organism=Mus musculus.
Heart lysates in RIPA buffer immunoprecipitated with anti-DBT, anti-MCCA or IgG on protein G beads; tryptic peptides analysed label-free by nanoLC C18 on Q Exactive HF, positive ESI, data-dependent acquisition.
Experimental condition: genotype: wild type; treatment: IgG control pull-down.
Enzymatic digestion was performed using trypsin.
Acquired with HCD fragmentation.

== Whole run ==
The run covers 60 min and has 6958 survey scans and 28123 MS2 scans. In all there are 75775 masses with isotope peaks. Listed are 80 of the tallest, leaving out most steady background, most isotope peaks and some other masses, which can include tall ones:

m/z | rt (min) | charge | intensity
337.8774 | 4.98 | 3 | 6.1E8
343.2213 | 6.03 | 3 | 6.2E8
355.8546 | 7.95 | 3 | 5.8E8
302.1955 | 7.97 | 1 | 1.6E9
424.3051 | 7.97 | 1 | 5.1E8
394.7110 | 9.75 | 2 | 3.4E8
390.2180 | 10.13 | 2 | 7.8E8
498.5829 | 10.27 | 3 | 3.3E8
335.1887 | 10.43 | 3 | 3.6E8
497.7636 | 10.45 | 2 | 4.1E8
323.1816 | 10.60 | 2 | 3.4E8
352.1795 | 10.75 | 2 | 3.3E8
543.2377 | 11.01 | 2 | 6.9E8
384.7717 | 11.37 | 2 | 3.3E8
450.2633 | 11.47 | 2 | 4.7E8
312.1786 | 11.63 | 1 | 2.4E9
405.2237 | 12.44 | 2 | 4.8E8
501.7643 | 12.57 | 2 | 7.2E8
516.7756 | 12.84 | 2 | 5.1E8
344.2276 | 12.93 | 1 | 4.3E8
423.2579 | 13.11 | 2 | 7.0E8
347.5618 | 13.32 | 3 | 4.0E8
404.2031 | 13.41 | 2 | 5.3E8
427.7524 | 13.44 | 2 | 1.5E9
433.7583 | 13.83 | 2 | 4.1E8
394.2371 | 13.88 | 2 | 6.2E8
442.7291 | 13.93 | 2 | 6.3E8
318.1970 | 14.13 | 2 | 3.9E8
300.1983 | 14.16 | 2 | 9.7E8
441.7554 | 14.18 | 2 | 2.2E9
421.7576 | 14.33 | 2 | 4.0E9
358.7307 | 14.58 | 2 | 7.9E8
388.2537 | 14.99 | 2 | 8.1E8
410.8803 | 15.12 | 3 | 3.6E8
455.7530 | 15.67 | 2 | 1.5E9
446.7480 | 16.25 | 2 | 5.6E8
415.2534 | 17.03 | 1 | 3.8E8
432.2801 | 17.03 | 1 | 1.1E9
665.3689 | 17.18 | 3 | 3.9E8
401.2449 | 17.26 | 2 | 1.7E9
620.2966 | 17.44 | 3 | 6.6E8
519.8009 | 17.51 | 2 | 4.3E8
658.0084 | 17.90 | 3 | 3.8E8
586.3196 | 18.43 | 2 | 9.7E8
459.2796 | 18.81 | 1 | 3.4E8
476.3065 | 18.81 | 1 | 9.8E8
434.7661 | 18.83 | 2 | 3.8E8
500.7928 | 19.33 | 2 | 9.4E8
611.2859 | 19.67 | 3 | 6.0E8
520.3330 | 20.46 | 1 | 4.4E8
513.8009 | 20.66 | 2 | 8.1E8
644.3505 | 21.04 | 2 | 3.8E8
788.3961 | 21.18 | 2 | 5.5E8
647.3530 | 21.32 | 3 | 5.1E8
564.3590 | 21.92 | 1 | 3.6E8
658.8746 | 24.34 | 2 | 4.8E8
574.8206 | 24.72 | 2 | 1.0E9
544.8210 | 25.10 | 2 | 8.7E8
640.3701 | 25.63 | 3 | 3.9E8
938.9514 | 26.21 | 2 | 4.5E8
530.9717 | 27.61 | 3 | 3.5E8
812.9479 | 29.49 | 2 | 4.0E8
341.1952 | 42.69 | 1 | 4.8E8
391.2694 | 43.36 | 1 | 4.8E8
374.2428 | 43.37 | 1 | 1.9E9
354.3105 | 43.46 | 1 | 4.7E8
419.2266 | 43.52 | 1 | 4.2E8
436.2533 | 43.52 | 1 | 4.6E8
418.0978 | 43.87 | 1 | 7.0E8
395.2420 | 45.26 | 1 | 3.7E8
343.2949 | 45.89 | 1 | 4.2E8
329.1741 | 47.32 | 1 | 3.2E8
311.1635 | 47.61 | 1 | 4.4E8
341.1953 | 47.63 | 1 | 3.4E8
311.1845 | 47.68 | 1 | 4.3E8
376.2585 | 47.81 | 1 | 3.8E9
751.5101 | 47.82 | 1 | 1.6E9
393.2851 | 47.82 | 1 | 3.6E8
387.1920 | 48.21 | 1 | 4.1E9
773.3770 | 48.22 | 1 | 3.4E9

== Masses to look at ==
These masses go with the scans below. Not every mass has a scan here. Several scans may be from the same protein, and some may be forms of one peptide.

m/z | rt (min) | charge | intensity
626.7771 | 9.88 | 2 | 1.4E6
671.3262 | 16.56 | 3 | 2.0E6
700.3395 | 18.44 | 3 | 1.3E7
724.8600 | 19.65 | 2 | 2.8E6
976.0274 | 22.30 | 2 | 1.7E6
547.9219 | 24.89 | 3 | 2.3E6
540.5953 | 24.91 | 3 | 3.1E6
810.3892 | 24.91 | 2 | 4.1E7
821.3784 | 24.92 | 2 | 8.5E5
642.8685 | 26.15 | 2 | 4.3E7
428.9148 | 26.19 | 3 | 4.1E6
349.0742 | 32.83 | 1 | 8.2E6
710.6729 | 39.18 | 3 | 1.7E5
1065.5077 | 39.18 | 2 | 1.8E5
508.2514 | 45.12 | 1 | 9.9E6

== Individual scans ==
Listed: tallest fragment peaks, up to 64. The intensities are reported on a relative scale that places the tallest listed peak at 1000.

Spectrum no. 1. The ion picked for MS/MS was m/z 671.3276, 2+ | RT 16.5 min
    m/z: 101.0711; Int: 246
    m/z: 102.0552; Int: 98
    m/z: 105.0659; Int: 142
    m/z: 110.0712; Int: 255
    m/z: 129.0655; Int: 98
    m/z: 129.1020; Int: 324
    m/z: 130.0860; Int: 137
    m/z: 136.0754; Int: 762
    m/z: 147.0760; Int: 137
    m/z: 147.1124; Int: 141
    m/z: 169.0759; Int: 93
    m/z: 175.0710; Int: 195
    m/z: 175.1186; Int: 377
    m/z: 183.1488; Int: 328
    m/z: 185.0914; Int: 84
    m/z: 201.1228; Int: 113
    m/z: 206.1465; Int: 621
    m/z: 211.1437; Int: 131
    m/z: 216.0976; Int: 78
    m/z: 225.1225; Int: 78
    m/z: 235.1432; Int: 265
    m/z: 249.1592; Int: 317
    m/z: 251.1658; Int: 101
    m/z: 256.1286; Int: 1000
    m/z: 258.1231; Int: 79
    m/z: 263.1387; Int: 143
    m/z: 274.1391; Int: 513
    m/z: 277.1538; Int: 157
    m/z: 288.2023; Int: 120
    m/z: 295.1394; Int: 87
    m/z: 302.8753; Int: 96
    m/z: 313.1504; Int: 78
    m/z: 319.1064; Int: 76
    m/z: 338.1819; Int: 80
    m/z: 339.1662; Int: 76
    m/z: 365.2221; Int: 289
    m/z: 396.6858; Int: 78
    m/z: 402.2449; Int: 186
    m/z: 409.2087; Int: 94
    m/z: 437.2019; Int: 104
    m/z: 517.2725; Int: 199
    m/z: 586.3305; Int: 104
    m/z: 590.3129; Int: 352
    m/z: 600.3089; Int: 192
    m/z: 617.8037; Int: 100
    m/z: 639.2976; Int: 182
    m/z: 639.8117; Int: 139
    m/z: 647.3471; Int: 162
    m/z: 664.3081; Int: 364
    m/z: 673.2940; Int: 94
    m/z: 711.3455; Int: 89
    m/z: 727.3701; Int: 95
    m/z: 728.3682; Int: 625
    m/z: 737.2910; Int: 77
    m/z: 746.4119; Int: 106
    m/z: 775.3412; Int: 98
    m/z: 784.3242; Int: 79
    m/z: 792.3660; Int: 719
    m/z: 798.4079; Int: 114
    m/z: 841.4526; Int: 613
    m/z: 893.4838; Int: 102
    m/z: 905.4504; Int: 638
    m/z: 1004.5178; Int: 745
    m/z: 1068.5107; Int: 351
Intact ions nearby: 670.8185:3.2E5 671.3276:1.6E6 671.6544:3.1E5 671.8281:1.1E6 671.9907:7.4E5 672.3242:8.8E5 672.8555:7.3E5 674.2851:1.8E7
Interpretation: SSVYLQM[Oxidation]N[Deamidated]NLR
Chance of being right: 0.95
Ions assigned:
    m/z: 101.0711; Int: 246 = imm(Q)
    m/z: 102.0552; Int: 98 = none
    m/z: 105.0659; Int: 142 = none
    m/z: 110.0712; Int: 255 = none
    m/z: 129.0655; Int: 98 = none
    m/z: 129.1020; Int: 324 = none
    m/z: 130.0860; Int: 137 = none
    m/z: 136.0754; Int: 762 = imm(Y)
    m/z: 147.0760; Int: 137 = a2
    m/z: 147.1124; Int: 141 = none
    m/z: 169.0759; Int: 93 = none
    m/z: 175.0710; Int: 195 = b2
    m/z: 175.1186; Int: 377 = y1
    m/z: 183.1488; Int: 328 = none
    m/z: 185.0914; Int: 84 = none
    m/z: 201.1228; Int: 113 = none
    m/z: 206.1465; Int: 621 = none
    m/z: 211.1437; Int: 131 = none
    m/z: 216.0976; Int: 78 = none
    m/z: 225.1225; Int: 78 = none
    m/z: 235.1432; Int: 265 = none
    m/z: 249.1592; Int: 317 = none
    m/z: 251.1658; Int: 101 = none
    m/z: 256.1286; Int: 1000 = b3-H2O
    m/z: 258.1231; Int: 79 = none
    m/z: 263.1387; Int: 143 = none
    m/z: 274.1391; Int: 513 = b3
    m/z: 277.1538; Int: 157 = none
    m/z: 288.2023; Int: 120 = y2
    m/z: 295.1394; Int: 87 = none
    m/z: 302.8753; Int: 96 = none
    m/z: 313.1504; Int: 78 = none
    m/z: 319.1064; Int: 76 = none
    m/z: 338.1819; Int: 80 = none
    m/z: 339.1662; Int: 76 = none
    m/z: 365.2221; Int: 289 = none
    m/z: 396.6858; Int: 78 = y6++
    m/z: 402.2449; Int: 186 = y3
    m/z: 409.2087; Int: 94 = a4
    m/z: 437.2019; Int: 104 = b4
    m/z: 517.2725; Int: 199 = y4
    m/z: 586.3305; Int: 104 = none
    m/z: 590.3129; Int: 352 = none
    m/z: 600.3089; Int: 192 = y5-CH4SO
    m/z: 617.8037; Int: 100 = none
    m/z: 639.2976; Int: 182 = none
    m/z: 639.8117; Int: 139 = none
    m/z: 647.3471; Int: 162 = none
    m/z: 664.3081; Int: 364 = y5
    m/z: 673.2940; Int: 94 = none
    m/z: 711.3455; Int: 89 = none
    m/z: 727.3701; Int: 95 = none
    m/z: 728.3682; Int: 625 = y6-CH4SO
    m/z: 737.2910; Int: 77 = none
    m/z: 746.4119; Int: 106 = none
    m/z: 775.3412; Int: 98 = y6-NH3
    m/z: 784.3242; Int: 79 = none
    m/z: 792.3660; Int: 719 = y6
    m/z: 798.4079; Int: 114 = none
    m/z: 841.4526; Int: 613 = y7-CH4SO
    m/z: 893.4838; Int: 102 = none
    m/z: 905.4504; Int: 638 = y7
    m/z: 1004.5178; Int: 745 = y8-CH4SO
    m/z: 1068.5107; Int: 351 = y8

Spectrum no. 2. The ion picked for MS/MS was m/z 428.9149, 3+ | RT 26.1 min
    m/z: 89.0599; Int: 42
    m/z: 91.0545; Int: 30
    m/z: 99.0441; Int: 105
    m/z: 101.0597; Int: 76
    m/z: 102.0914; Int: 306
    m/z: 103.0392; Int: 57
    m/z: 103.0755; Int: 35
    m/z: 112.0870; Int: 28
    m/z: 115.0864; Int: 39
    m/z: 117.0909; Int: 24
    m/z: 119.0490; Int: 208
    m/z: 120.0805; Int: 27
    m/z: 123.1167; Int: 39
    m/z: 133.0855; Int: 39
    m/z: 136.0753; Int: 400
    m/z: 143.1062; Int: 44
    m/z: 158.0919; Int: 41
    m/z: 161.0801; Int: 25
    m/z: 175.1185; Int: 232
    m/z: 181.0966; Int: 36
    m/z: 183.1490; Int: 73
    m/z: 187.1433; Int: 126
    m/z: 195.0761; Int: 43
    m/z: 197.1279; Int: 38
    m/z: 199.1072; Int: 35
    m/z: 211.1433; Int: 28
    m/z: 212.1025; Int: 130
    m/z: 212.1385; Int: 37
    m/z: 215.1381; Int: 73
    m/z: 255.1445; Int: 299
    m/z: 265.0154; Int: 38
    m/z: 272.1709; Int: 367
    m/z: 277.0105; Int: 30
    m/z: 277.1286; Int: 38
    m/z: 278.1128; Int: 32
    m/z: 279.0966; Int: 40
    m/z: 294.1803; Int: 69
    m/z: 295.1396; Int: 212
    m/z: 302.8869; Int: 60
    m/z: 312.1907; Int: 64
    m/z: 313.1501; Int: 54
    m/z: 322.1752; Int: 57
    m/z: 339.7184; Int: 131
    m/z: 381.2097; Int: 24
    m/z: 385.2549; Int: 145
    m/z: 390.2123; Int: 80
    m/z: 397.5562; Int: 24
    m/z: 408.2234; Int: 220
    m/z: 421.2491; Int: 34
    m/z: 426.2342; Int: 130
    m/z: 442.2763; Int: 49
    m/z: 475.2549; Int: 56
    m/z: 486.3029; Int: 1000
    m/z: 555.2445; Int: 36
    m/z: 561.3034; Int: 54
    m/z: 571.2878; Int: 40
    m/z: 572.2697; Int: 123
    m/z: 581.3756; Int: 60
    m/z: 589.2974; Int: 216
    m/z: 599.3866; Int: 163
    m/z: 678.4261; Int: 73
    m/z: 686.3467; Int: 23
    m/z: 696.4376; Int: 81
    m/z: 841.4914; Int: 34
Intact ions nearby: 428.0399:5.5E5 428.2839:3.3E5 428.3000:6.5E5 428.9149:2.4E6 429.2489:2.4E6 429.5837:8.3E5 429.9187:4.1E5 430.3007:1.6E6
Interpretation: NPTIYPLTLPR
Chance of being right: 0.99
Ions assigned:
    m/z: 89.0599; Int: 42 = none
    m/z: 91.0545; Int: 30 = none
    m/z: 99.0441; Int: 105 = none
    m/z: 101.0597; Int: 76 = none
    m/z: 102.0914; Int: 306 = none
    m/z: 103.0392; Int: 57 = none
    m/z: 103.0755; Int: 35 = none
    m/z: 112.0870; Int: 28 = imm(R-NH3)
    m/z: 115.0864; Int: 39 = none
    m/z: 117.0909; Int: 24 = none
    m/z: 119.0490; Int: 208 = none
    m/z: 120.0805; Int: 27 = none
    m/z: 123.1167; Int: 39 = none
    m/z: 133.0855; Int: 39 = none
    m/z: 136.0753; Int: 400 = imm(Y)
    m/z: 143.1062; Int: 44 = none
    m/z: 158.0919; Int: 41 = y1-NH3
    m/z: 161.0801; Int: 25 = none
    m/z: 175.1185; Int: 232 = y1
    m/z: 181.0966; Int: 36 = int(PT-H2O)
    m/z: 183.1490; Int: 73 = int(PL-CO)
    m/z: 187.1433; Int: 126 = int(TI-CO)
    m/z: 195.0761; Int: 43 = b2-NH3
    m/z: 197.1279; Int: 38 = int(TI-H2O)
    m/z: 199.1072; Int: 35 = int(PT)
    m/z: 211.1433; Int: 28 = int(PL)
    m/z: 212.1025; Int: 130 = b2
    m/z: 212.1385; Int: 37 = none
    m/z: 215.1381; Int: 73 = int(TI)
    m/z: 255.1445; Int: 299 = y2-NH3
    m/z: 265.0154; Int: 38 = none
    m/z: 272.1709; Int: 367 = y2
    m/z: 277.0105; Int: 30 = none
    m/z: 277.1286; Int: 38 = none
    m/z: 278.1128; Int: 32 = none
    m/z: 279.0966; Int: 40 = none
    m/z: 294.1803; Int: 69 = int(PTI-H2O)
    m/z: 295.1396; Int: 212 = b3-H2O
    m/z: 302.8869; Int: 60 = none
    m/z: 312.1907; Int: 64 = int(PTI)
    m/z: 313.1501; Int: 54 = b3
    m/z: 322.1752; Int: 57 = none
    m/z: 339.7184; Int: 131 = y6-H2O++
    m/z: 381.2097; Int: 24 = none
    m/z: 385.2549; Int: 145 = y3
    m/z: 390.2123; Int: 80 = none
    m/z: 397.5562; Int: 24 = none
    m/z: 408.2234; Int: 220 = b4-H2O
    m/z: 421.2491; Int: 34 = y7-H2O++
    m/z: 426.2342; Int: 130 = b4
    m/z: 442.2763; Int: 49 = none
    m/z: 475.2549; Int: 56 = int(PTIY)
    m/z: 486.3029; Int: 1000 = y4
    m/z: 555.2445; Int: 36 = none
    m/z: 561.3034; Int: 54 = a5
    m/z: 571.2878; Int: 40 = b5-H2O
    m/z: 572.2697; Int: 123 = b5-NH3
    m/z: 581.3756; Int: 60 = y5-H2O
    m/z: 589.2974; Int: 216 = b5
    m/z: 599.3866; Int: 163 = y5
    m/z: 678.4261; Int: 73 = y6-H2O
    m/z: 686.3467; Int: 23 = b6
    m/z: 696.4376; Int: 81 = y6
    m/z: 841.4914; Int: 34 = y7-H2O

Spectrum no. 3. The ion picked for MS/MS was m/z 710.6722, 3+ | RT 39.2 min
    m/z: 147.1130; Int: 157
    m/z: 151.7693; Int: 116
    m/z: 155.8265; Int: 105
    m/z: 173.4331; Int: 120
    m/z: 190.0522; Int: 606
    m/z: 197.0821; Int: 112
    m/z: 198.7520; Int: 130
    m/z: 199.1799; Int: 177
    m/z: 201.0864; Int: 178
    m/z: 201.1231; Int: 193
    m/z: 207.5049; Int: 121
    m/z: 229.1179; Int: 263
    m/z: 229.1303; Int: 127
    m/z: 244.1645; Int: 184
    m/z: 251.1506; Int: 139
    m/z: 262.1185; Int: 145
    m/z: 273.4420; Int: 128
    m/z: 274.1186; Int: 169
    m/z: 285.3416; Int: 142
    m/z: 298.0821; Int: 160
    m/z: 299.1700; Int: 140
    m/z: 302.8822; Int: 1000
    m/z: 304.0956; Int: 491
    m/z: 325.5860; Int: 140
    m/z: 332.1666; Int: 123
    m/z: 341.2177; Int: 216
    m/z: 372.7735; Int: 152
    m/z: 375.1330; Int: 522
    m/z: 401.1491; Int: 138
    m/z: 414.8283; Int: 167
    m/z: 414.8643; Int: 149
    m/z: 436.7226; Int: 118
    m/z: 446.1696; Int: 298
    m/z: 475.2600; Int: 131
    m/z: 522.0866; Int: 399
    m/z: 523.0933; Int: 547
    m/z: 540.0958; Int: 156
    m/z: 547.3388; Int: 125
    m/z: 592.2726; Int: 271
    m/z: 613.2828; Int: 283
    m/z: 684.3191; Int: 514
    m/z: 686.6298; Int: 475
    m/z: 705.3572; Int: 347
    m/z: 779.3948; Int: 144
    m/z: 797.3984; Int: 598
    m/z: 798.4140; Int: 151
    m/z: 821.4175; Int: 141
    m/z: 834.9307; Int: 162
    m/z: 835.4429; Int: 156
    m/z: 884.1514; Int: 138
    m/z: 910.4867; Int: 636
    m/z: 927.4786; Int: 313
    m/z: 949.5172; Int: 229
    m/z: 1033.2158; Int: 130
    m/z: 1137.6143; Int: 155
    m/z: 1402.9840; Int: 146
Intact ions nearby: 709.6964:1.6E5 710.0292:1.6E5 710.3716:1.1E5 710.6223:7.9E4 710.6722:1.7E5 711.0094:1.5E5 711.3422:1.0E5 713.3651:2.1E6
Interpretation: [Acetyl]-M[Oxidation]NAAAEAEFNILLATDSYK
Chance of being right: 0.99
Ions assigned:
    m/z: 147.1130; Int: 157 = y1
    m/z: 151.7693; Int: 116 = none
    m/z: 155.8265; Int: 105 = none
    m/z: 173.4331; Int: 120 = none
    m/z: 190.0522; Int: 606 = b1
    m/z: 197.0821; Int: 112 = none
    m/z: 198.7520; Int: 130 = none
    m/z: 199.1799; Int: 177 = none
    m/z: 201.0864; Int: 178 = none
    m/z: 201.1231; Int: 193 = none
    m/z: 207.5049; Int: 121 = none
    m/z: 229.1179; Int: 263 = none
    m/z: 229.1303; Int: 127 = none
    m/z: 244.1645; Int: 184 = none
    m/z: 251.1506; Int: 139 = none
    m/z: 262.1185; Int: 145 = none
    m/z: 273.4420; Int: 128 = none
    m/z: 274.1186; Int: 169 = none
    m/z: 285.3416; Int: 142 = none
    m/z: 298.0821; Int: 160 = none
    m/z: 299.1700; Int: 140 = none
    m/z: 302.8822; Int: 1000 = none
    m/z: 304.0956; Int: 491 = b2
    m/z: 325.5860; Int: 140 = none
    m/z: 332.1666; Int: 123 = none
    m/z: 341.2177; Int: 216 = int(NIL)
    m/z: 372.7735; Int: 152 = none
    m/z: 375.1330; Int: 522 = b3
    m/z: 401.1491; Int: 138 = none
    m/z: 414.8283; Int: 167 = none
    m/z: 414.8643; Int: 149 = none
    m/z: 436.7226; Int: 118 = none
    m/z: 446.1696; Int: 298 = b4
    m/z: 475.2600; Int: 131 = none
    m/z: 522.0866; Int: 399 = none
    m/z: 523.0933; Int: 547 = none
    m/z: 540.0958; Int: 156 = none
    m/z: 547.3388; Int: 125 = none
    m/z: 592.2726; Int: 271 = none
    m/z: 613.2828; Int: 283 = y5
    m/z: 684.3191; Int: 514 = y6
    m/z: 686.6298; Int: 475 = none
    m/z: 705.3572; Int: 347 = none
    m/z: 779.3948; Int: 144 = y7-H2O
    m/z: 797.3984; Int: 598 = y7
    m/z: 798.4140; Int: 151 = none
    m/z: 821.4175; Int: 141 = none
    m/z: 834.9307; Int: 162 = none
    m/z: 835.4429; Int: 156 = none
    m/z: 884.1514; Int: 138 = none
    m/z: 910.4867; Int: 636 = y8
    m/z: 927.4786; Int: 313 = none
    m/z: 949.5172; Int: 229 = none
    m/z: 1033.2158; Int: 130 = none
    m/z: 1137.6143; Int: 155 = y10
    m/z: 1402.9840; Int: 146 = none

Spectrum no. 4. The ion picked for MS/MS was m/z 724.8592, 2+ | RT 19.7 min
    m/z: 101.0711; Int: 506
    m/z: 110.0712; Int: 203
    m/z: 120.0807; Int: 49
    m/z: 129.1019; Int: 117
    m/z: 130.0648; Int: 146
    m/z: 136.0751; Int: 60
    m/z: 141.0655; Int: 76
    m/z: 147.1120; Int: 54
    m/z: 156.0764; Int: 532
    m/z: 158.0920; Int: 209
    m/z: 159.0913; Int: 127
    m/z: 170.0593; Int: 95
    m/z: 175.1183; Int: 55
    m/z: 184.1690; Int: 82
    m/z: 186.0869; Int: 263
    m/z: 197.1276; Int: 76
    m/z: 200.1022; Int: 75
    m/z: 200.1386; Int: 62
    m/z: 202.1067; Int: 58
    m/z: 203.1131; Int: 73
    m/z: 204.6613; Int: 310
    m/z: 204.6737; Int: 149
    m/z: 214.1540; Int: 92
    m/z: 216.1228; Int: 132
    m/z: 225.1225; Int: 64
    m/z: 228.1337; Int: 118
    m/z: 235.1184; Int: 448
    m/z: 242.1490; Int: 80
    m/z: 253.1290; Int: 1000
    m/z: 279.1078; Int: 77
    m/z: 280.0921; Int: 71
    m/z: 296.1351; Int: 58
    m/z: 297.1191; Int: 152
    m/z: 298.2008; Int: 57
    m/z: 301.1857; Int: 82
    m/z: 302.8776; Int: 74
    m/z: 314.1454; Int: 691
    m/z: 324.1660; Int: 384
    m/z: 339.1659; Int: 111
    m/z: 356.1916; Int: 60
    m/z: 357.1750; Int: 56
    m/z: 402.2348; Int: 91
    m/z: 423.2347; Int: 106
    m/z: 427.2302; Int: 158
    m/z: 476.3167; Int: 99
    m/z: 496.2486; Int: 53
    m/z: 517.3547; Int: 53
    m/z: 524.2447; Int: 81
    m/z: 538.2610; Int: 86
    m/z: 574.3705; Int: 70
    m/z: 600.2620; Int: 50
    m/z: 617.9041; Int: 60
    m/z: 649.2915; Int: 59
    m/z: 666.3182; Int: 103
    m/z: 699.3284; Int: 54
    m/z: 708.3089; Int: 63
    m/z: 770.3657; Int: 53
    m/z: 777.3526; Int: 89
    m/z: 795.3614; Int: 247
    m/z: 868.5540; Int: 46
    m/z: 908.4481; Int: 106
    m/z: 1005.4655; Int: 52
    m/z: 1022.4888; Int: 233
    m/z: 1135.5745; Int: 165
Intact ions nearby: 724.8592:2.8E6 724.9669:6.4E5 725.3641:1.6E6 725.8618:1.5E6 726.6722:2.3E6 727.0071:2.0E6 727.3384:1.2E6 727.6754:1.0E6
Interpretation: NAQLNIEQDVAPH
Chance of being right: 0.99
Ions assigned:
    m/z: 101.0711; Int: 506 = imm(Q)
    m/z: 110.0712; Int: 203 = imm(H)
    m/z: 120.0807; Int: 49 = none
    m/z: 129.1019; Int: 117 = none
    m/z: 130.0648; Int: 146 = none
    m/z: 136.0751; Int: 60 = none
    m/z: 141.0655; Int: 76 = none
    m/z: 147.1120; Int: 54 = none
    m/z: 156.0764; Int: 532 = y1
    m/z: 158.0920; Int: 209 = a2
    m/z: 159.0913; Int: 127 = none
    m/z: 170.0593; Int: 95 = none
    m/z: 175.1183; Int: 55 = none
    m/z: 184.1690; Int: 82 = none
    m/z: 186.0869; Int: 263 = b2
    m/z: 197.1276; Int: 76 = none
    m/z: 200.1022; Int: 75 = int(AQ)
    m/z: 200.1386; Int: 62 = int(LN-CO)
    m/z: 202.1067; Int: 58 = none
    m/z: 203.1131; Int: 73 = none
    m/z: 204.6613; Int: 310 = none
    m/z: 204.6737; Int: 149 = none
    m/z: 214.1540; Int: 92 = int(QL-CO)
    m/z: 216.1228; Int: 132 = none
    m/z: 225.1225; Int: 64 = none
    m/z: 228.1337; Int: 118 = int(LN)
    m/z: 235.1184; Int: 448 = y2-H2O
    m/z: 242.1490; Int: 80 = int(QL)
    m/z: 253.1290; Int: 1000 = y2
    m/z: 279.1078; Int: 77 = none
    m/z: 280.0921; Int: 71 = none
    m/z: 296.1351; Int: 58 = b3-H2O
    m/z: 297.1191; Int: 152 = b3-NH3
    m/z: 298.2008; Int: 57 = none
    m/z: 301.1857; Int: 82 = none
    m/z: 302.8776; Int: 74 = none
    m/z: 314.1454; Int: 691 = b3
    m/z: 324.1660; Int: 384 = y3
    m/z: 339.1659; Int: 111 = int(NIE-H2O)
    m/z: 356.1916; Int: 60 = int(QLN)
    m/z: 357.1750; Int: 56 = int(NIE)
    m/z: 402.2348; Int: 91 = none
    m/z: 423.2347; Int: 106 = y4
    m/z: 427.2302; Int: 158 = b4
    m/z: 476.3167; Int: 99 = none
    m/z: 496.2486; Int: 53 = none
    m/z: 517.3547; Int: 53 = none
    m/z: 524.2447; Int: 81 = b5-NH3
    m/z: 538.2610; Int: 86 = y5
    m/z: 574.3705; Int: 70 = none
    m/z: 600.2620; Int: 50 = none
    m/z: 617.9041; Int: 60 = none
    m/z: 649.2915; Int: 59 = y6-NH3
    m/z: 666.3182; Int: 103 = y6
    m/z: 699.3284; Int: 54 = none
    m/z: 708.3089; Int: 63 = none
    m/z: 770.3657; Int: 53 = none
    m/z: 777.3526; Int: 89 = y7-H2O
    m/z: 795.3614; Int: 247 = y7
    m/z: 868.5540; Int: 46 = none
    m/z: 908.4481; Int: 106 = y8
    m/z: 1005.4655; Int: 52 = y9-NH3
    m/z: 1022.4888; Int: 233 = y9
    m/z: 1135.5745; Int: 165 = y10

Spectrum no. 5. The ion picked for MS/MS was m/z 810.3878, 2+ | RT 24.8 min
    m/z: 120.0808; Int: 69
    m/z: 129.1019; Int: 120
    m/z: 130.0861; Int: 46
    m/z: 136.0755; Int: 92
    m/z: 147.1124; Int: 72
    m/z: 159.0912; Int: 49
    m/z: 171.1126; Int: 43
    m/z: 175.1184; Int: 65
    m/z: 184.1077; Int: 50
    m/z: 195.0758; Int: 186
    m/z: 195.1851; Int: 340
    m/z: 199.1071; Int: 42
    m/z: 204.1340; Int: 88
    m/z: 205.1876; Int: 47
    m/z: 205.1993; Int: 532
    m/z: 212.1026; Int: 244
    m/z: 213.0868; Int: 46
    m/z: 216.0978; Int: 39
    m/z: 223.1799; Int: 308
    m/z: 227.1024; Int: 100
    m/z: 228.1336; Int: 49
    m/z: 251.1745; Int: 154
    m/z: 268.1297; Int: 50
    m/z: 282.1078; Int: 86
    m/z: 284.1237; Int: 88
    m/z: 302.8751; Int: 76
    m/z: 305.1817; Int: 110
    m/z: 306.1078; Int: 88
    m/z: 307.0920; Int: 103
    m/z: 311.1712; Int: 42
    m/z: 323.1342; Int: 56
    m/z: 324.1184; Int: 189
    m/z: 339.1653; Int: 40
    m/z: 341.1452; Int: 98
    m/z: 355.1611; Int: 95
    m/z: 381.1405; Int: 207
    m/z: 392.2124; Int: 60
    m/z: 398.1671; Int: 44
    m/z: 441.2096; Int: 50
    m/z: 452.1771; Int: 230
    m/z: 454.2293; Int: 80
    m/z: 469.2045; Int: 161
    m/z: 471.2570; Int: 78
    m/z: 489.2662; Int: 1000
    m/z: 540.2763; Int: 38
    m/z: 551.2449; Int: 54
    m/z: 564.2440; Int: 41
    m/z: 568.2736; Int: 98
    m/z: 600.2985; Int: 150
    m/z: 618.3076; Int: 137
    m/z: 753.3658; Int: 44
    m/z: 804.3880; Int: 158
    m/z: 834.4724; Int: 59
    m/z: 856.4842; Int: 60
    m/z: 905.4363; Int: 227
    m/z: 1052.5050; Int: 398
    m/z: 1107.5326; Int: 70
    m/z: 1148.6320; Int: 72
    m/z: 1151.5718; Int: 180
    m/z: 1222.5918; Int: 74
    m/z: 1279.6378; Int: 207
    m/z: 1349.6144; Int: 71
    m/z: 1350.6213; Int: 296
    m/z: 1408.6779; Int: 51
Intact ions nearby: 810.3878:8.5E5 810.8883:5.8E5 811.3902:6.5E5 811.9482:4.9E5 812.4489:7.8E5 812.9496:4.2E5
Interpretation: NPEGAVFTWEPSTGK
Chance of being right: 0.99
Ions assigned:
    m/z: 120.0808; Int: 69 = imm(F)
    m/z: 129.1019; Int: 120 = y1-H2O
    m/z: 130.0861; Int: 46 = y1-NH3
    m/z: 136.0755; Int: 92 = none
    m/z: 147.1124; Int: 72 = y1
    m/z: 159.0912; Int: 49 = imm(W)
    m/z: 171.1126; Int: 43 = int(AV)
    m/z: 175.1184; Int: 65 = none
    m/z: 184.1077; Int: 50 = a2
    m/z: 195.0758; Int: 186 = b2-NH3
    m/z: 195.1851; Int: 340 = none
    m/z: 199.1071; Int: 42 = int(PE-CO)
    m/z: 204.1340; Int: 88 = y2
    m/z: 205.1876; Int: 47 = none
    m/z: 205.1993; Int: 532 = none
    m/z: 212.1026; Int: 244 = b2
    m/z: 213.0868; Int: 46 = none
    m/z: 216.0978; Int: 39 = none
    m/z: 223.1799; Int: 308 = none
    m/z: 227.1024; Int: 100 = int(PE)
    m/z: 228.1336; Int: 49 = int(GAV)
    m/z: 251.1745; Int: 154 = none
    m/z: 268.1297; Int: 50 = none
    m/z: 282.1078; Int: 86 = none
    m/z: 284.1237; Int: 88 = int(PEG)
    m/z: 302.8751; Int: 76 = none
    m/z: 305.1817; Int: 110 = y3
    m/z: 306.1078; Int: 88 = none
    m/z: 307.0920; Int: 103 = none
    m/z: 311.1712; Int: 42 = none
    m/z: 323.1342; Int: 56 = b3-H2O
    m/z: 324.1184; Int: 189 = b3-NH3
    m/z: 339.1653; Int: 40 = none
    m/z: 341.1452; Int: 98 = b3
    m/z: 355.1611; Int: 95 = int(PEGA)
    m/z: 381.1405; Int: 207 = b4-NH3
    m/z: 392.2124; Int: 60 = y4
    m/z: 398.1671; Int: 44 = b4
    m/z: 441.2096; Int: 50 = a5
    m/z: 452.1771; Int: 230 = b5-NH3
    m/z: 454.2293; Int: 80 = int(PEGAV)
    m/z: 469.2045; Int: 161 = b5
    m/z: 471.2570; Int: 78 = y5-H2O
    m/z: 489.2662; Int: 1000 = y5
    m/z: 540.2763; Int: 38 = a6
    m/z: 551.2449; Int: 54 = b6-NH3
    m/z: 564.2440; Int: 41 = int(FTWE)
    m/z: 568.2736; Int: 98 = b6
    m/z: 600.2985; Int: 150 = y6-H2O
    m/z: 618.3076; Int: 137 = y6
    m/z: 753.3658; Int: 44 = y14++
    m/z: 804.3880; Int: 158 = y7
    m/z: 834.4724; Int: 59 = none
    m/z: 856.4842; Int: 60 = none
    m/z: 905.4363; Int: 227 = y8
    m/z: 1052.5050; Int: 398 = y9
    m/z: 1107.5326; Int: 70 = none
    m/z: 1148.6320; Int: 72 = none
    m/z: 1151.5718; Int: 180 = y10
    m/z: 1222.5918; Int: 74 = none
    m/z: 1279.6378; Int: 207 = y12
    m/z: 1349.6144; Int: 71 = none
    m/z: 1350.6213; Int: 296 = none
    m/z: 1408.6779; Int: 51 = y13

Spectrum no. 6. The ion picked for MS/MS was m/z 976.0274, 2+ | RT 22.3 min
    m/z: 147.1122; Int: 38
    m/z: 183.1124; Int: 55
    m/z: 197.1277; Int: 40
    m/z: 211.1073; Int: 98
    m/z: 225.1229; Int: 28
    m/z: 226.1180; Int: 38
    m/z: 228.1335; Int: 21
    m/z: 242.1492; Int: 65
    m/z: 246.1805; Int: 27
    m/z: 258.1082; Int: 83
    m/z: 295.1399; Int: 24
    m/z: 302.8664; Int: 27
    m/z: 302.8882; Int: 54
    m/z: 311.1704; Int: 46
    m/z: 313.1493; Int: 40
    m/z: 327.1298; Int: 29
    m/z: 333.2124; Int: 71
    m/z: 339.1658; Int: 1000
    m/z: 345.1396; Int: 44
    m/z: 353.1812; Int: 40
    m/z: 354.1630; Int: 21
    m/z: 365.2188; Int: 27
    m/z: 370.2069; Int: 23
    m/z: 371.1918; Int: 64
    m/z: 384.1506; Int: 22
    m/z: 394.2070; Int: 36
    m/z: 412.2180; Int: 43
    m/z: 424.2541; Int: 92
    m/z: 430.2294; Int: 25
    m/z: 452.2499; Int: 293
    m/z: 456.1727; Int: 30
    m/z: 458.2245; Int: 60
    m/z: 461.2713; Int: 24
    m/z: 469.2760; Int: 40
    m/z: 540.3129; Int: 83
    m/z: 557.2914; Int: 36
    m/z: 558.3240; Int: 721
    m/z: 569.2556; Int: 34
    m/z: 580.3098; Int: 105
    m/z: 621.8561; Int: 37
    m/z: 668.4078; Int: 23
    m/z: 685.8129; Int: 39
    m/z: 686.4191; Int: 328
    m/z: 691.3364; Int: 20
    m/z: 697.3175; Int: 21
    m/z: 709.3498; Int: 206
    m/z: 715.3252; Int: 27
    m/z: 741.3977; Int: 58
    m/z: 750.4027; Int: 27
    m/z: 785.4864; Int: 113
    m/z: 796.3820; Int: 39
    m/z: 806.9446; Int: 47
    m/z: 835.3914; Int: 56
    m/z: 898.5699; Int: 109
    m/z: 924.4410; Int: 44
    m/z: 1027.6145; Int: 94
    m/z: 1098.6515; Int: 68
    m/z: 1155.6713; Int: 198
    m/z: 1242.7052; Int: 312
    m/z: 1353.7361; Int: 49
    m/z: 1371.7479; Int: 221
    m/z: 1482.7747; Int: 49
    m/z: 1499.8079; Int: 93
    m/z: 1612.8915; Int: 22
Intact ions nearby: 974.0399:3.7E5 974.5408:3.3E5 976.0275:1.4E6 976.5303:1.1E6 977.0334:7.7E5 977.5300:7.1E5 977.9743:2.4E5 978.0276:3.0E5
Interpretation: EVQLQQ[Ammonia-loss]SGAELVKPGASVK
Chance of being right: 0.70
Ions assigned:
    m/z: 147.1122; Int: 38 = y1
    m/z: 183.1124; Int: 55 = none
    m/z: 197.1277; Int: 40 = none
    m/z: 211.1073; Int: 98 = b2-H2O
    m/z: 225.1229; Int: 28 = none
    m/z: 226.1180; Int: 38 = int(PGA)
    m/z: 228.1335; Int: 21 = int(VQ)
    m/z: 242.1492; Int: 65 = int(QL)
    m/z: 246.1805; Int: 27 = y2
    m/z: 258.1082; Int: 83 = int(GAE)
    m/z: 295.1399; Int: 24 = none
    m/z: 302.8664; Int: 27 = none
    m/z: 302.8882; Int: 54 = none
    m/z: 311.1704; Int: 46 = none
    m/z: 313.1493; Int: 40 = int(PGAS)
    m/z: 327.1298; Int: 29 = int(QQ[Ammonia-loss]S)
    m/z: 333.2124; Int: 71 = y3
    m/z: 339.1658; Int: 1000 = b3-H2O
    m/z: 345.1396; Int: 44 = int(SGAE)
    m/z: 353.1812; Int: 40 = int(LQQ[Ammonia-loss])
    m/z: 354.1630; Int: 21 = none
    m/z: 365.2188; Int: 27 = none
    m/z: 370.2069; Int: 23 = int(QLQ)
    m/z: 371.1918; Int: 64 = int(GAEL)
    m/z: 384.1506; Int: 22 = int(QQ[Ammonia-loss]SG)
    m/z: 394.2070; Int: 36 = none
    m/z: 412.2180; Int: 43 = int(PGASV)
    m/z: 424.2541; Int: 92 = none
    m/z: 430.2294; Int: 25 = none
    m/z: 452.2499; Int: 293 = b4-H2O
    m/z: 456.1727; Int: 30 = none
    m/z: 458.2245; Int: 60 = none
    m/z: 461.2713; Int: 24 = y5
    m/z: 469.2760; Int: 40 = int(VQLQ)
    m/z: 540.3129; Int: 83 = y6-H2O
    m/z: 557.2914; Int: 36 = none
    m/z: 558.3240; Int: 721 = y6
    m/z: 569.2556; Int: 34 = none
    m/z: 580.3098; Int: 105 = b5-H2O
    m/z: 621.8561; Int: 37 = y13++
    m/z: 668.4078; Int: 23 = y7-H2O
    m/z: 685.8129; Int: 39 = none
    m/z: 686.4191; Int: 328 = y7
    m/z: 691.3364; Int: 20 = b6-H2O
    m/z: 697.3175; Int: 21 = none
    m/z: 709.3498; Int: 206 = b6
    m/z: 715.3252; Int: 27 = none
    m/z: 741.3977; Int: 58 = y15++
    m/z: 750.4027; Int: 27 = none
    m/z: 785.4864; Int: 113 = y8
    m/z: 796.3820; Int: 39 = b7
    m/z: 806.9446; Int: 47 = none
    m/z: 835.3914; Int: 56 = b8-H2O
    m/z: 898.5699; Int: 109 = y9
    m/z: 924.4410; Int: 44 = b9
    m/z: 1027.6145; Int: 94 = y10
    m/z: 1098.6515; Int: 68 = y11
    m/z: 1155.6713; Int: 198 = y12
    m/z: 1242.7052; Int: 312 = y13
    m/z: 1353.7361; Int: 49 = y14
    m/z: 1371.7479; Int: 221 = none
    m/z: 1482.7747; Int: 49 = none
    m/z: 1499.8079; Int: 93 = none
    m/z: 1612.8915; Int: 22 = none

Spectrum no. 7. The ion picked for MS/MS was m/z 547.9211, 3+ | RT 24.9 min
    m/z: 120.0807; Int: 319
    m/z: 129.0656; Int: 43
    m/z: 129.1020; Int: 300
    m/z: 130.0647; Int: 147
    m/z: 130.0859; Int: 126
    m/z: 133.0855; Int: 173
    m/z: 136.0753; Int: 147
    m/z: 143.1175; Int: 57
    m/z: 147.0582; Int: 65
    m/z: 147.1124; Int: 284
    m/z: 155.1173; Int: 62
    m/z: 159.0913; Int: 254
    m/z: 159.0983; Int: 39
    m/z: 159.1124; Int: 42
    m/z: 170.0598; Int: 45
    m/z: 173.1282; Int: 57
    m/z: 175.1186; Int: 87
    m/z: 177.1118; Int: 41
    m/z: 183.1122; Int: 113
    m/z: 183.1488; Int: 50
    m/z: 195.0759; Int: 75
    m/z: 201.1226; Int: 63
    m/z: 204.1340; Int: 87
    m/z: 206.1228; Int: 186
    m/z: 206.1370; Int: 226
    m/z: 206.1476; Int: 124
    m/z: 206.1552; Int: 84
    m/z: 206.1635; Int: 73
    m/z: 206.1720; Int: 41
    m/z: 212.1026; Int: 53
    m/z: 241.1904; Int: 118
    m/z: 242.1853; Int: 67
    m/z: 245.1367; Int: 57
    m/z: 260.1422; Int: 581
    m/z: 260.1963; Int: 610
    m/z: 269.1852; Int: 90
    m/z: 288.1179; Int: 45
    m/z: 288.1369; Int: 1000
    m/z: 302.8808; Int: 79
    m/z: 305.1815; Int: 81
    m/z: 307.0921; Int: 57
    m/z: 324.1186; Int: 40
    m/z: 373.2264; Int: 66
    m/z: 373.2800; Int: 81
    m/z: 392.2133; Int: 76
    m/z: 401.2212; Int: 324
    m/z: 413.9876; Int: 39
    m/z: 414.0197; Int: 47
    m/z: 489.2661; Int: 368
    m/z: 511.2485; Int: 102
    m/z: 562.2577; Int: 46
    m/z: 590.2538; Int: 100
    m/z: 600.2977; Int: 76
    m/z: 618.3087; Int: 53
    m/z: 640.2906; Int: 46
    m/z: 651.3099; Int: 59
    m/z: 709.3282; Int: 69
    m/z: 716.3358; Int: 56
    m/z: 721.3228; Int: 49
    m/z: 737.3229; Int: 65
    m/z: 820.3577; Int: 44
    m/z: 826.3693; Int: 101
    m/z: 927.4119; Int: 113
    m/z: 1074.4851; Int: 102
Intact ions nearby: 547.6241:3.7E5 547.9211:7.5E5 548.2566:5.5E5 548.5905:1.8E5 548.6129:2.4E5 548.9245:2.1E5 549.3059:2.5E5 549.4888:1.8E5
Relative to scan 5, this peptide measures about 21.98 Da heavier. Recurring here: scan 5's b2, y1, y2, y3, y4 and y5. Moved by the same mass: scan 5's y6 to 640.29, y7 to 826.37, y8 to 927.41, y9 to 1074.49.
Interpretation: NPEGAVFTWEPSTGK, carrying a sodium ion in place of a proton (+21.982 Da) at an undetermined site
Chance of being right: 0.90
Ions assigned:
    m/z: 120.0807; Int: 319 = imm(F)
    m/z: 129.0656; Int: 43 = none
    m/z: 129.1020; Int: 300 = y1-H2O
    m/z: 130.0647; Int: 147 = none
    m/z: 130.0859; Int: 126 = y1-NH3
    m/z: 133.0855; Int: 173 = none
    m/z: 136.0753; Int: 147 = none
    m/z: 143.1175; Int: 57 = none
    m/z: 147.0582; Int: 65 = none
    m/z: 147.1124; Int: 284 = y1
    m/z: 155.1173; Int: 62 = none
    m/z: 159.0913; Int: 254 = imm(W)
    m/z: 159.0983; Int: 39 = none
    m/z: 159.1124; Int: 42 = none
    m/z: 170.0598; Int: 45 = none
    m/z: 173.1282; Int: 57 = none
    m/z: 175.1186; Int: 87 = none
    m/z: 177.1118; Int: 41 = none
    m/z: 183.1122; Int: 113 = none
    m/z: 183.1488; Int: 50 = none
    m/z: 195.0759; Int: 75 = b2-NH3
    m/z: 201.1226; Int: 63 = none
    m/z: 204.1340; Int: 87 = y2
    m/z: 206.1228; Int: 186 = none
    m/z: 206.1370; Int: 226 = none
    m/z: 206.1476; Int: 124 = none
    m/z: 206.1552; Int: 84 = none
    m/z: 206.1635; Int: 73 = none
    m/z: 206.1720; Int: 41 = none
    m/z: 212.1026; Int: 53 = b2
    m/z: 241.1904; Int: 118 = none
    m/z: 242.1853; Int: 67 = none
    m/z: 245.1367; Int: 57 = y5++
    m/z: 260.1422; Int: 581 = none
    m/z: 260.1963; Int: 610 = none
    m/z: 269.1852; Int: 90 = none
    m/z: 288.1179; Int: 45 = none
    m/z: 288.1369; Int: 1000 = none
    m/z: 302.8808; Int: 79 = none
    m/z: 305.1815; Int: 81 = y3
    m/z: 307.0921; Int: 57 = none
    m/z: 324.1186; Int: 40 = b3-NH3
    m/z: 373.2264; Int: 66 = none
    m/z: 373.2800; Int: 81 = none
    m/z: 392.2133; Int: 76 = y4
    m/z: 401.2212; Int: 324 = none
    m/z: 413.9876; Int: 39 = none
    m/z: 414.0197; Int: 47 = none
    m/z: 489.2661; Int: 368 = y5
    m/z: 511.2485; Int: 102 = none
    m/z: 562.2577; Int: 46 = none
    m/z: 590.2538; Int: 100 = none
    m/z: 600.2977; Int: 76 = none
    m/z: 618.3087; Int: 53 = none
    m/z: 640.2906; Int: 46 = y6
    m/z: 651.3099; Int: 59 = y12++
    m/z: 709.3282; Int: 69 = none
    m/z: 716.3358; Int: 56 = none
    m/z: 721.3228; Int: 49 = none
    m/z: 737.3229; Int: 65 = none
    m/z: 820.3577; Int: 44 = none
    m/z: 826.3693; Int: 101 = y7
    m/z: 927.4119; Int: 113 = y8
    m/z: 1074.4851; Int: 102 = y9

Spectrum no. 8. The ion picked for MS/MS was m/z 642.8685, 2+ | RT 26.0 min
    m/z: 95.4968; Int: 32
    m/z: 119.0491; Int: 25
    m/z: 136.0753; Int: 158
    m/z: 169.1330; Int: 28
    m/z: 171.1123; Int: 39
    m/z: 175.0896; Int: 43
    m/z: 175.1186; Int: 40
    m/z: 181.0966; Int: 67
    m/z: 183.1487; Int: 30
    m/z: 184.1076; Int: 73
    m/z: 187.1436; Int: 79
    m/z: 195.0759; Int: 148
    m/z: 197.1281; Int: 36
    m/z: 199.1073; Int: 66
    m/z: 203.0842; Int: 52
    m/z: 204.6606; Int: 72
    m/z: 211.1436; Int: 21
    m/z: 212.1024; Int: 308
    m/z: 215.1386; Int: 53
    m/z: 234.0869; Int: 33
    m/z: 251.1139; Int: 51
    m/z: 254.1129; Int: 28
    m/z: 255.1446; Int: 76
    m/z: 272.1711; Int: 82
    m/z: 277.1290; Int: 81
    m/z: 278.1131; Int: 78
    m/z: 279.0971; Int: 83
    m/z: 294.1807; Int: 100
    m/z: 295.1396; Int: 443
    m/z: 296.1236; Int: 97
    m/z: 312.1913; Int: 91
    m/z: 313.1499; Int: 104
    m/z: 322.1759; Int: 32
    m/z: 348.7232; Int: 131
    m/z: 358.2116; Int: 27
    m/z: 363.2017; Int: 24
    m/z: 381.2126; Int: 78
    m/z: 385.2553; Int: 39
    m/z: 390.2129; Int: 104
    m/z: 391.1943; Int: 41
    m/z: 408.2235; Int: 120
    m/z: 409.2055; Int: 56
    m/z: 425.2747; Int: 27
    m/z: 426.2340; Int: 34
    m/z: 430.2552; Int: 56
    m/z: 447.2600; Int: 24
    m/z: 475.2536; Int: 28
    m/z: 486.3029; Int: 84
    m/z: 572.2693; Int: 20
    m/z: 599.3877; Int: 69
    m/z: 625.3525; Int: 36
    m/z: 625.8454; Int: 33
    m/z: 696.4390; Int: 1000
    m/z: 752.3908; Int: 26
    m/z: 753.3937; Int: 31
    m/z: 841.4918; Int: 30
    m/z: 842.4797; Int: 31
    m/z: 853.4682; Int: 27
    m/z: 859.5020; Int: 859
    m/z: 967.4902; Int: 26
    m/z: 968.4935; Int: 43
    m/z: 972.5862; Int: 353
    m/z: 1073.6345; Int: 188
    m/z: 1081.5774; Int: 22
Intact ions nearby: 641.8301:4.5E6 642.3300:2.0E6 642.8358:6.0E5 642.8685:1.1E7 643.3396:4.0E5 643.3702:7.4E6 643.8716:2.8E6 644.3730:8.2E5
Same neutral mass as scan 2, in a different charge state and at about the same time. The peaks in common include that scan's b3, b4, y1, y2, y3, y4, y5 and y6.
Interpretation: NPTIYPLTLPR
Chance of being right: 0.99
Ions assigned:
    m/z: 95.4968; Int: 32 = none
    m/z: 119.0491; Int: 25 = none
    m/z: 136.0753; Int: 158 = imm(Y)
    m/z: 169.1330; Int: 28 = none
    m/z: 171.1123; Int: 39 = int(PT-CO)
    m/z: 175.0896; Int: 43 = none
    m/z: 175.1186; Int: 40 = y1
    m/z: 181.0966; Int: 67 = int(PT-H2O)
    m/z: 183.1487; Int: 30 = int(PL-CO)
    m/z: 184.1076; Int: 73 = a2
    m/z: 187.1436; Int: 79 = int(TI-CO)
    m/z: 195.0759; Int: 148 = b2-NH3
    m/z: 197.1281; Int: 36 = int(TI-H2O)
    m/z: 199.1073; Int: 66 = int(PT)
    m/z: 203.0842; Int: 52 = none
    m/z: 204.6606; Int: 72 = none
    m/z: 211.1436; Int: 21 = int(PL)
    m/z: 212.1024; Int: 308 = b2
    m/z: 215.1386; Int: 53 = int(TI)
    m/z: 234.0869; Int: 33 = none
    m/z: 251.1139; Int: 51 = none
    m/z: 254.1129; Int: 28 = none
    m/z: 255.1446; Int: 76 = y2-NH3
    m/z: 272.1711; Int: 82 = y2
    m/z: 277.1290; Int: 81 = none
    m/z: 278.1131; Int: 78 = none
    m/z: 279.0971; Int: 83 = none
    m/z: 294.1807; Int: 100 = int(PTI-H2O)
    m/z: 295.1396; Int: 443 = b3-H2O
    m/z: 296.1236; Int: 97 = b3-NH3
    m/z: 312.1913; Int: 91 = int(PTI)
    m/z: 313.1499; Int: 104 = b3
    m/z: 322.1759; Int: 32 = none
    m/z: 348.7232; Int: 131 = y6++
    m/z: 358.2116; Int: 27 = none
    m/z: 363.2017; Int: 24 = none
    m/z: 381.2126; Int: 78 = none
    m/z: 385.2553; Int: 39 = y3
    m/z: 390.2129; Int: 104 = none
    m/z: 391.1943; Int: 41 = none
    m/z: 408.2235; Int: 120 = b4-H2O
    m/z: 409.2055; Int: 56 = b4-NH3
    m/z: 425.2747; Int: 27 = int(PLTL)
    m/z: 426.2340; Int: 34 = b4
    m/z: 430.2552; Int: 56 = y7++
    m/z: 447.2600; Int: 24 = none
    m/z: 475.2536; Int: 28 = int(PTIY)
    m/z: 486.3029; Int: 84 = y4
    m/z: 572.2693; Int: 20 = b5-NH3
    m/z: 599.3877; Int: 69 = y5
    m/z: 625.3525; Int: 36 = none
    m/z: 625.8454; Int: 33 = none
    m/z: 696.4390; Int: 1000 = y6
    m/z: 752.3908; Int: 26 = none
    m/z: 753.3937; Int: 31 = none
    m/z: 841.4918; Int: 30 = y7-H2O
    m/z: 842.4797; Int: 31 = y7-NH3
    m/z: 853.4682; Int: 27 = none
    m/z: 859.5020; Int: 859 = y7
    m/z: 967.4902; Int: 26 = none
    m/z: 968.4935; Int: 43 = none
    m/z: 972.5862; Int: 353 = y8
    m/z: 1073.6345; Int: 188 = y9
    m/z: 1081.5774; Int: 22 = none

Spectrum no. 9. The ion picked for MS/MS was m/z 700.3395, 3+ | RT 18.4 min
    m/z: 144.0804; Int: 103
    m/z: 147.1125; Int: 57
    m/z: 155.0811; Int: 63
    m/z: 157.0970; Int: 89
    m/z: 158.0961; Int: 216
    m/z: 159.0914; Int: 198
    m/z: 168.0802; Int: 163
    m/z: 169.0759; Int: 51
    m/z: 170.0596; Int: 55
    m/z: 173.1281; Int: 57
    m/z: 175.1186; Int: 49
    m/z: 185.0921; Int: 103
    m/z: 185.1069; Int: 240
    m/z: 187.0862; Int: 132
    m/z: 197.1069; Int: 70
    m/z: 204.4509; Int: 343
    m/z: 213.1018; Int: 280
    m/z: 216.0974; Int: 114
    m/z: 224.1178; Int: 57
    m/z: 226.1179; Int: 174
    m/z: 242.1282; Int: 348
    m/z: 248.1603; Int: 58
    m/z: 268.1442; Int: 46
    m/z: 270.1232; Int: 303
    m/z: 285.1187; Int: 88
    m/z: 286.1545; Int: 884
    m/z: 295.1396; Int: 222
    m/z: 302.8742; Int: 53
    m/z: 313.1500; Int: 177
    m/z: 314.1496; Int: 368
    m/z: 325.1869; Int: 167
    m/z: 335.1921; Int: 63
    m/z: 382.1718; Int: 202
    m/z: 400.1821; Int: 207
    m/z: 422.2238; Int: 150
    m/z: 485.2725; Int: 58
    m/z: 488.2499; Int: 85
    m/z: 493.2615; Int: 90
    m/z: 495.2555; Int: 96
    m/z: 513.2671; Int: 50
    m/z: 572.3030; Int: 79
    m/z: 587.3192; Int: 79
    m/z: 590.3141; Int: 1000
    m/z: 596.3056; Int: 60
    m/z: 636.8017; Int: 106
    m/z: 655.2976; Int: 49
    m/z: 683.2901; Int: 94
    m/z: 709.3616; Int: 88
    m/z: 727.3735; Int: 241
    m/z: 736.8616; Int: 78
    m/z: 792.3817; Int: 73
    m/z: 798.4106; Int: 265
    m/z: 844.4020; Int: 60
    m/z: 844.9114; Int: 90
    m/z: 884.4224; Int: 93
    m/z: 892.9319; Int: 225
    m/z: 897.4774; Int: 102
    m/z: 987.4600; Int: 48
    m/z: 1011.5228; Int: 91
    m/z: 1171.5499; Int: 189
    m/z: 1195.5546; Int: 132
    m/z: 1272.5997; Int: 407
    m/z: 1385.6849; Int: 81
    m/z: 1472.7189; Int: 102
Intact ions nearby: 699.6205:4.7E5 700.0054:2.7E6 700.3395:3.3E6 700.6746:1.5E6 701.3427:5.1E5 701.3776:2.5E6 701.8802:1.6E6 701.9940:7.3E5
Interpretation: unidentified

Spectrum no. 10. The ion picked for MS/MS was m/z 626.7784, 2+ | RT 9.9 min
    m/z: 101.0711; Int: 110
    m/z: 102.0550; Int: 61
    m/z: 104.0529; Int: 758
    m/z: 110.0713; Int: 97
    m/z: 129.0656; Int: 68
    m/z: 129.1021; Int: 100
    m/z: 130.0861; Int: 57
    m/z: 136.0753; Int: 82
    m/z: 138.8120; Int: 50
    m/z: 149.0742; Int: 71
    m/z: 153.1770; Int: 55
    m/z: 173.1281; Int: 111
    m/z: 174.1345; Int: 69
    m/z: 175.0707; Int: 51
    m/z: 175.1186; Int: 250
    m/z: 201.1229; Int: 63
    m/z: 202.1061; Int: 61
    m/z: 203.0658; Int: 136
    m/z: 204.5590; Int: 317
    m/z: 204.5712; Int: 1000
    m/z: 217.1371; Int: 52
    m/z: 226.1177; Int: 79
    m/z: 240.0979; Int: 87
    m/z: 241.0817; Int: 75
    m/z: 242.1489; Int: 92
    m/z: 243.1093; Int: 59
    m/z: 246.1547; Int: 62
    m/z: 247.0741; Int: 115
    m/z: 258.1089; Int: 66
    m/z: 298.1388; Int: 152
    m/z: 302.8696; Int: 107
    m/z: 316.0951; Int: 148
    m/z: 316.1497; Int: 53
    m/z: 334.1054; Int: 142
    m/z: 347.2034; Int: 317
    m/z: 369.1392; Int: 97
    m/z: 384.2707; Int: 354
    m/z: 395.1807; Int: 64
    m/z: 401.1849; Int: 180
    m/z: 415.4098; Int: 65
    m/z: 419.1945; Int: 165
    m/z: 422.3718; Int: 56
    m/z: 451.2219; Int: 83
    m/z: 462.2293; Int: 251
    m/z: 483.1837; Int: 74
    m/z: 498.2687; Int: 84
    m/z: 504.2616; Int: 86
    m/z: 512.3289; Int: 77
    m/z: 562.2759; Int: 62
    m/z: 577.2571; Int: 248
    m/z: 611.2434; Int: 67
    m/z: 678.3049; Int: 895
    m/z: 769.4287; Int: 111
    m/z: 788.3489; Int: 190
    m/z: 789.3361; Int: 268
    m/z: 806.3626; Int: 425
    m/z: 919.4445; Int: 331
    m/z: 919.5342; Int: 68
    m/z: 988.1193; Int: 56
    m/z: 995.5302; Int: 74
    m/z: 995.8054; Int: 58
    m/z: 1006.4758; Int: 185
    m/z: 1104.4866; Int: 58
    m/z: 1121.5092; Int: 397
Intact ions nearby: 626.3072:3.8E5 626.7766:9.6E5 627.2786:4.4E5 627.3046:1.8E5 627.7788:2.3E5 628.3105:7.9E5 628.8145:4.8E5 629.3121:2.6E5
Interpretation: MN[Deamidated]SLQTDDTAR
Chance of being right: 0.99
Ions assigned:
    m/z: 101.0711; Int: 110 = imm(Q)
    m/z: 102.0550; Int: 61 = none
    m/z: 104.0529; Int: 758 = imm(M)
    m/z: 110.0713; Int: 97 = none
    m/z: 129.0656; Int: 68 = none
    m/z: 129.1021; Int: 100 = none
    m/z: 130.0861; Int: 57 = none
    m/z: 136.0753; Int: 82 = none
    m/z: 138.8120; Int: 50 = none
    m/z: 149.0742; Int: 71 = none
    m/z: 153.1770; Int: 55 = none
    m/z: 173.1281; Int: 111 = int(SL-CO)
    m/z: 174.1345; Int: 69 = none
    m/z: 175.0707; Int: 51 = int(N[Deamidated]S-CO)
    m/z: 175.1186; Int: 250 = y1
    m/z: 201.1229; Int: 63 = int(SL)
    m/z: 202.1061; Int: 61 = none
    m/z: 203.0658; Int: 136 = int(N[Deamidated]S)
    m/z: 204.5590; Int: 317 = none
    m/z: 204.5712; Int: 1000 = none
    m/z: 217.1371; Int: 52 = none
    m/z: 226.1177; Int: 79 = none
    m/z: 240.0979; Int: 87 = none
    m/z: 241.0817; Int: 75 = none
    m/z: 242.1489; Int: 92 = int(LQ)
    m/z: 243.1093; Int: 59 = none
    m/z: 246.1547; Int: 62 = y2
    m/z: 247.0741; Int: 115 = b2
    m/z: 258.1089; Int: 66 = none
    m/z: 298.1388; Int: 152 = int(N[Deamidated]SL-H2O)
    m/z: 302.8696; Int: 107 = none
    m/z: 316.0951; Int: 148 = b3-H2O
    m/z: 316.1497; Int: 53 = int(N[Deamidated]SL)
    m/z: 334.1054; Int: 142 = b3
    m/z: 347.2034; Int: 317 = y3
    m/z: 369.1392; Int: 97 = none
    m/z: 384.2707; Int: 354 = none
    m/z: 395.1807; Int: 64 = none
    m/z: 401.1849; Int: 180 = none
    m/z: 415.4098; Int: 65 = none
    m/z: 419.1945; Int: 165 = none
    m/z: 422.3718; Int: 56 = none
    m/z: 451.2219; Int: 83 = y8-H2O++
    m/z: 462.2293; Int: 251 = y4
    m/z: 483.1837; Int: 74 = none
    m/z: 498.2687; Int: 84 = none
    m/z: 504.2616; Int: 86 = none
    m/z: 512.3289; Int: 77 = none
    m/z: 562.2759; Int: 62 = none
    m/z: 577.2571; Int: 248 = y5
    m/z: 611.2434; Int: 67 = none
    m/z: 678.3049; Int: 895 = y6
    m/z: 769.4287; Int: 111 = none
    m/z: 788.3489; Int: 190 = y7-H2O
    m/z: 789.3361; Int: 268 = y7-NH3
    m/z: 806.3626; Int: 425 = y7
    m/z: 919.4445; Int: 331 = y8
    m/z: 919.5342; Int: 68 = none
    m/z: 988.1193; Int: 56 = none
    m/z: 995.5302; Int: 74 = none
    m/z: 995.8054; Int: 58 = none
    m/z: 1006.4758; Int: 185 = y9
    m/z: 1104.4866; Int: 58 = y10-NH3
    m/z: 1121.5092; Int: 397 = y10

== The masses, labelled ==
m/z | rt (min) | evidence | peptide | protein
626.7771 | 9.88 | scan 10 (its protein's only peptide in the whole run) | MN[Deamidated]SLQTDDTAR | IgM heavy chain VDJ region (X5J5N0) (rests on one peptide)
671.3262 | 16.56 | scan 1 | SSVYLQM[Oxidation]N[Deamidated]NLR | Igh
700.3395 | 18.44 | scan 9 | not assigned | -
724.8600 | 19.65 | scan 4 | NAQLNIEQDVAPH | Nampt
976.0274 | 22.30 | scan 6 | EVQLQQ[Ammonia-loss]SGAELVKPGASVK (uncertain) | Igh, if the peptide is right
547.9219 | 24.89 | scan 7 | NPEGAVFTWEPSTGK with a sodium ion in place of a proton (+21.982 Da) (unlocalised) | Igh
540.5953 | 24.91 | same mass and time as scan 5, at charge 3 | NPEGAVFTWEPSTGK | Igh
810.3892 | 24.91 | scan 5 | NPEGAVFTWEPSTGK | Igh
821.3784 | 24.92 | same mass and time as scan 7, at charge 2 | NPEGAVFTWEPSTGK plus a sodium ion in place of a proton (+21.982 Da), site not determined | Igh
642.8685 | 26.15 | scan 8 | NPTIYPLTLPR | Igh
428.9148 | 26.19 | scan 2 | NPTIYPLTLPR | Igh
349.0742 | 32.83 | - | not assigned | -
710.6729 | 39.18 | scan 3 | [Acetyl]-M[Oxidation]NAAAEAEFNILLATDSYK | Nampt
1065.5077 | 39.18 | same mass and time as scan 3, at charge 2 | [Acetyl]-M[Oxidation]NAAAEAEFNILLATDSYK | Nampt
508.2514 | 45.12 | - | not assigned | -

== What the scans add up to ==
- Scans 2, 5, 7 and 8: 2 peptides of Igh protein (Igh, Q58E61). These scans cover residues 146-156 and 286-300 of its 485 residues. Scan 6 may belong here too.
- Scans 3 and 4: 2 peptides of Nicotinamide phosphoribosyltransferase (Nampt, Q99KQ4). These scans cover residues 1-19 and 479-491 of its 491 residues.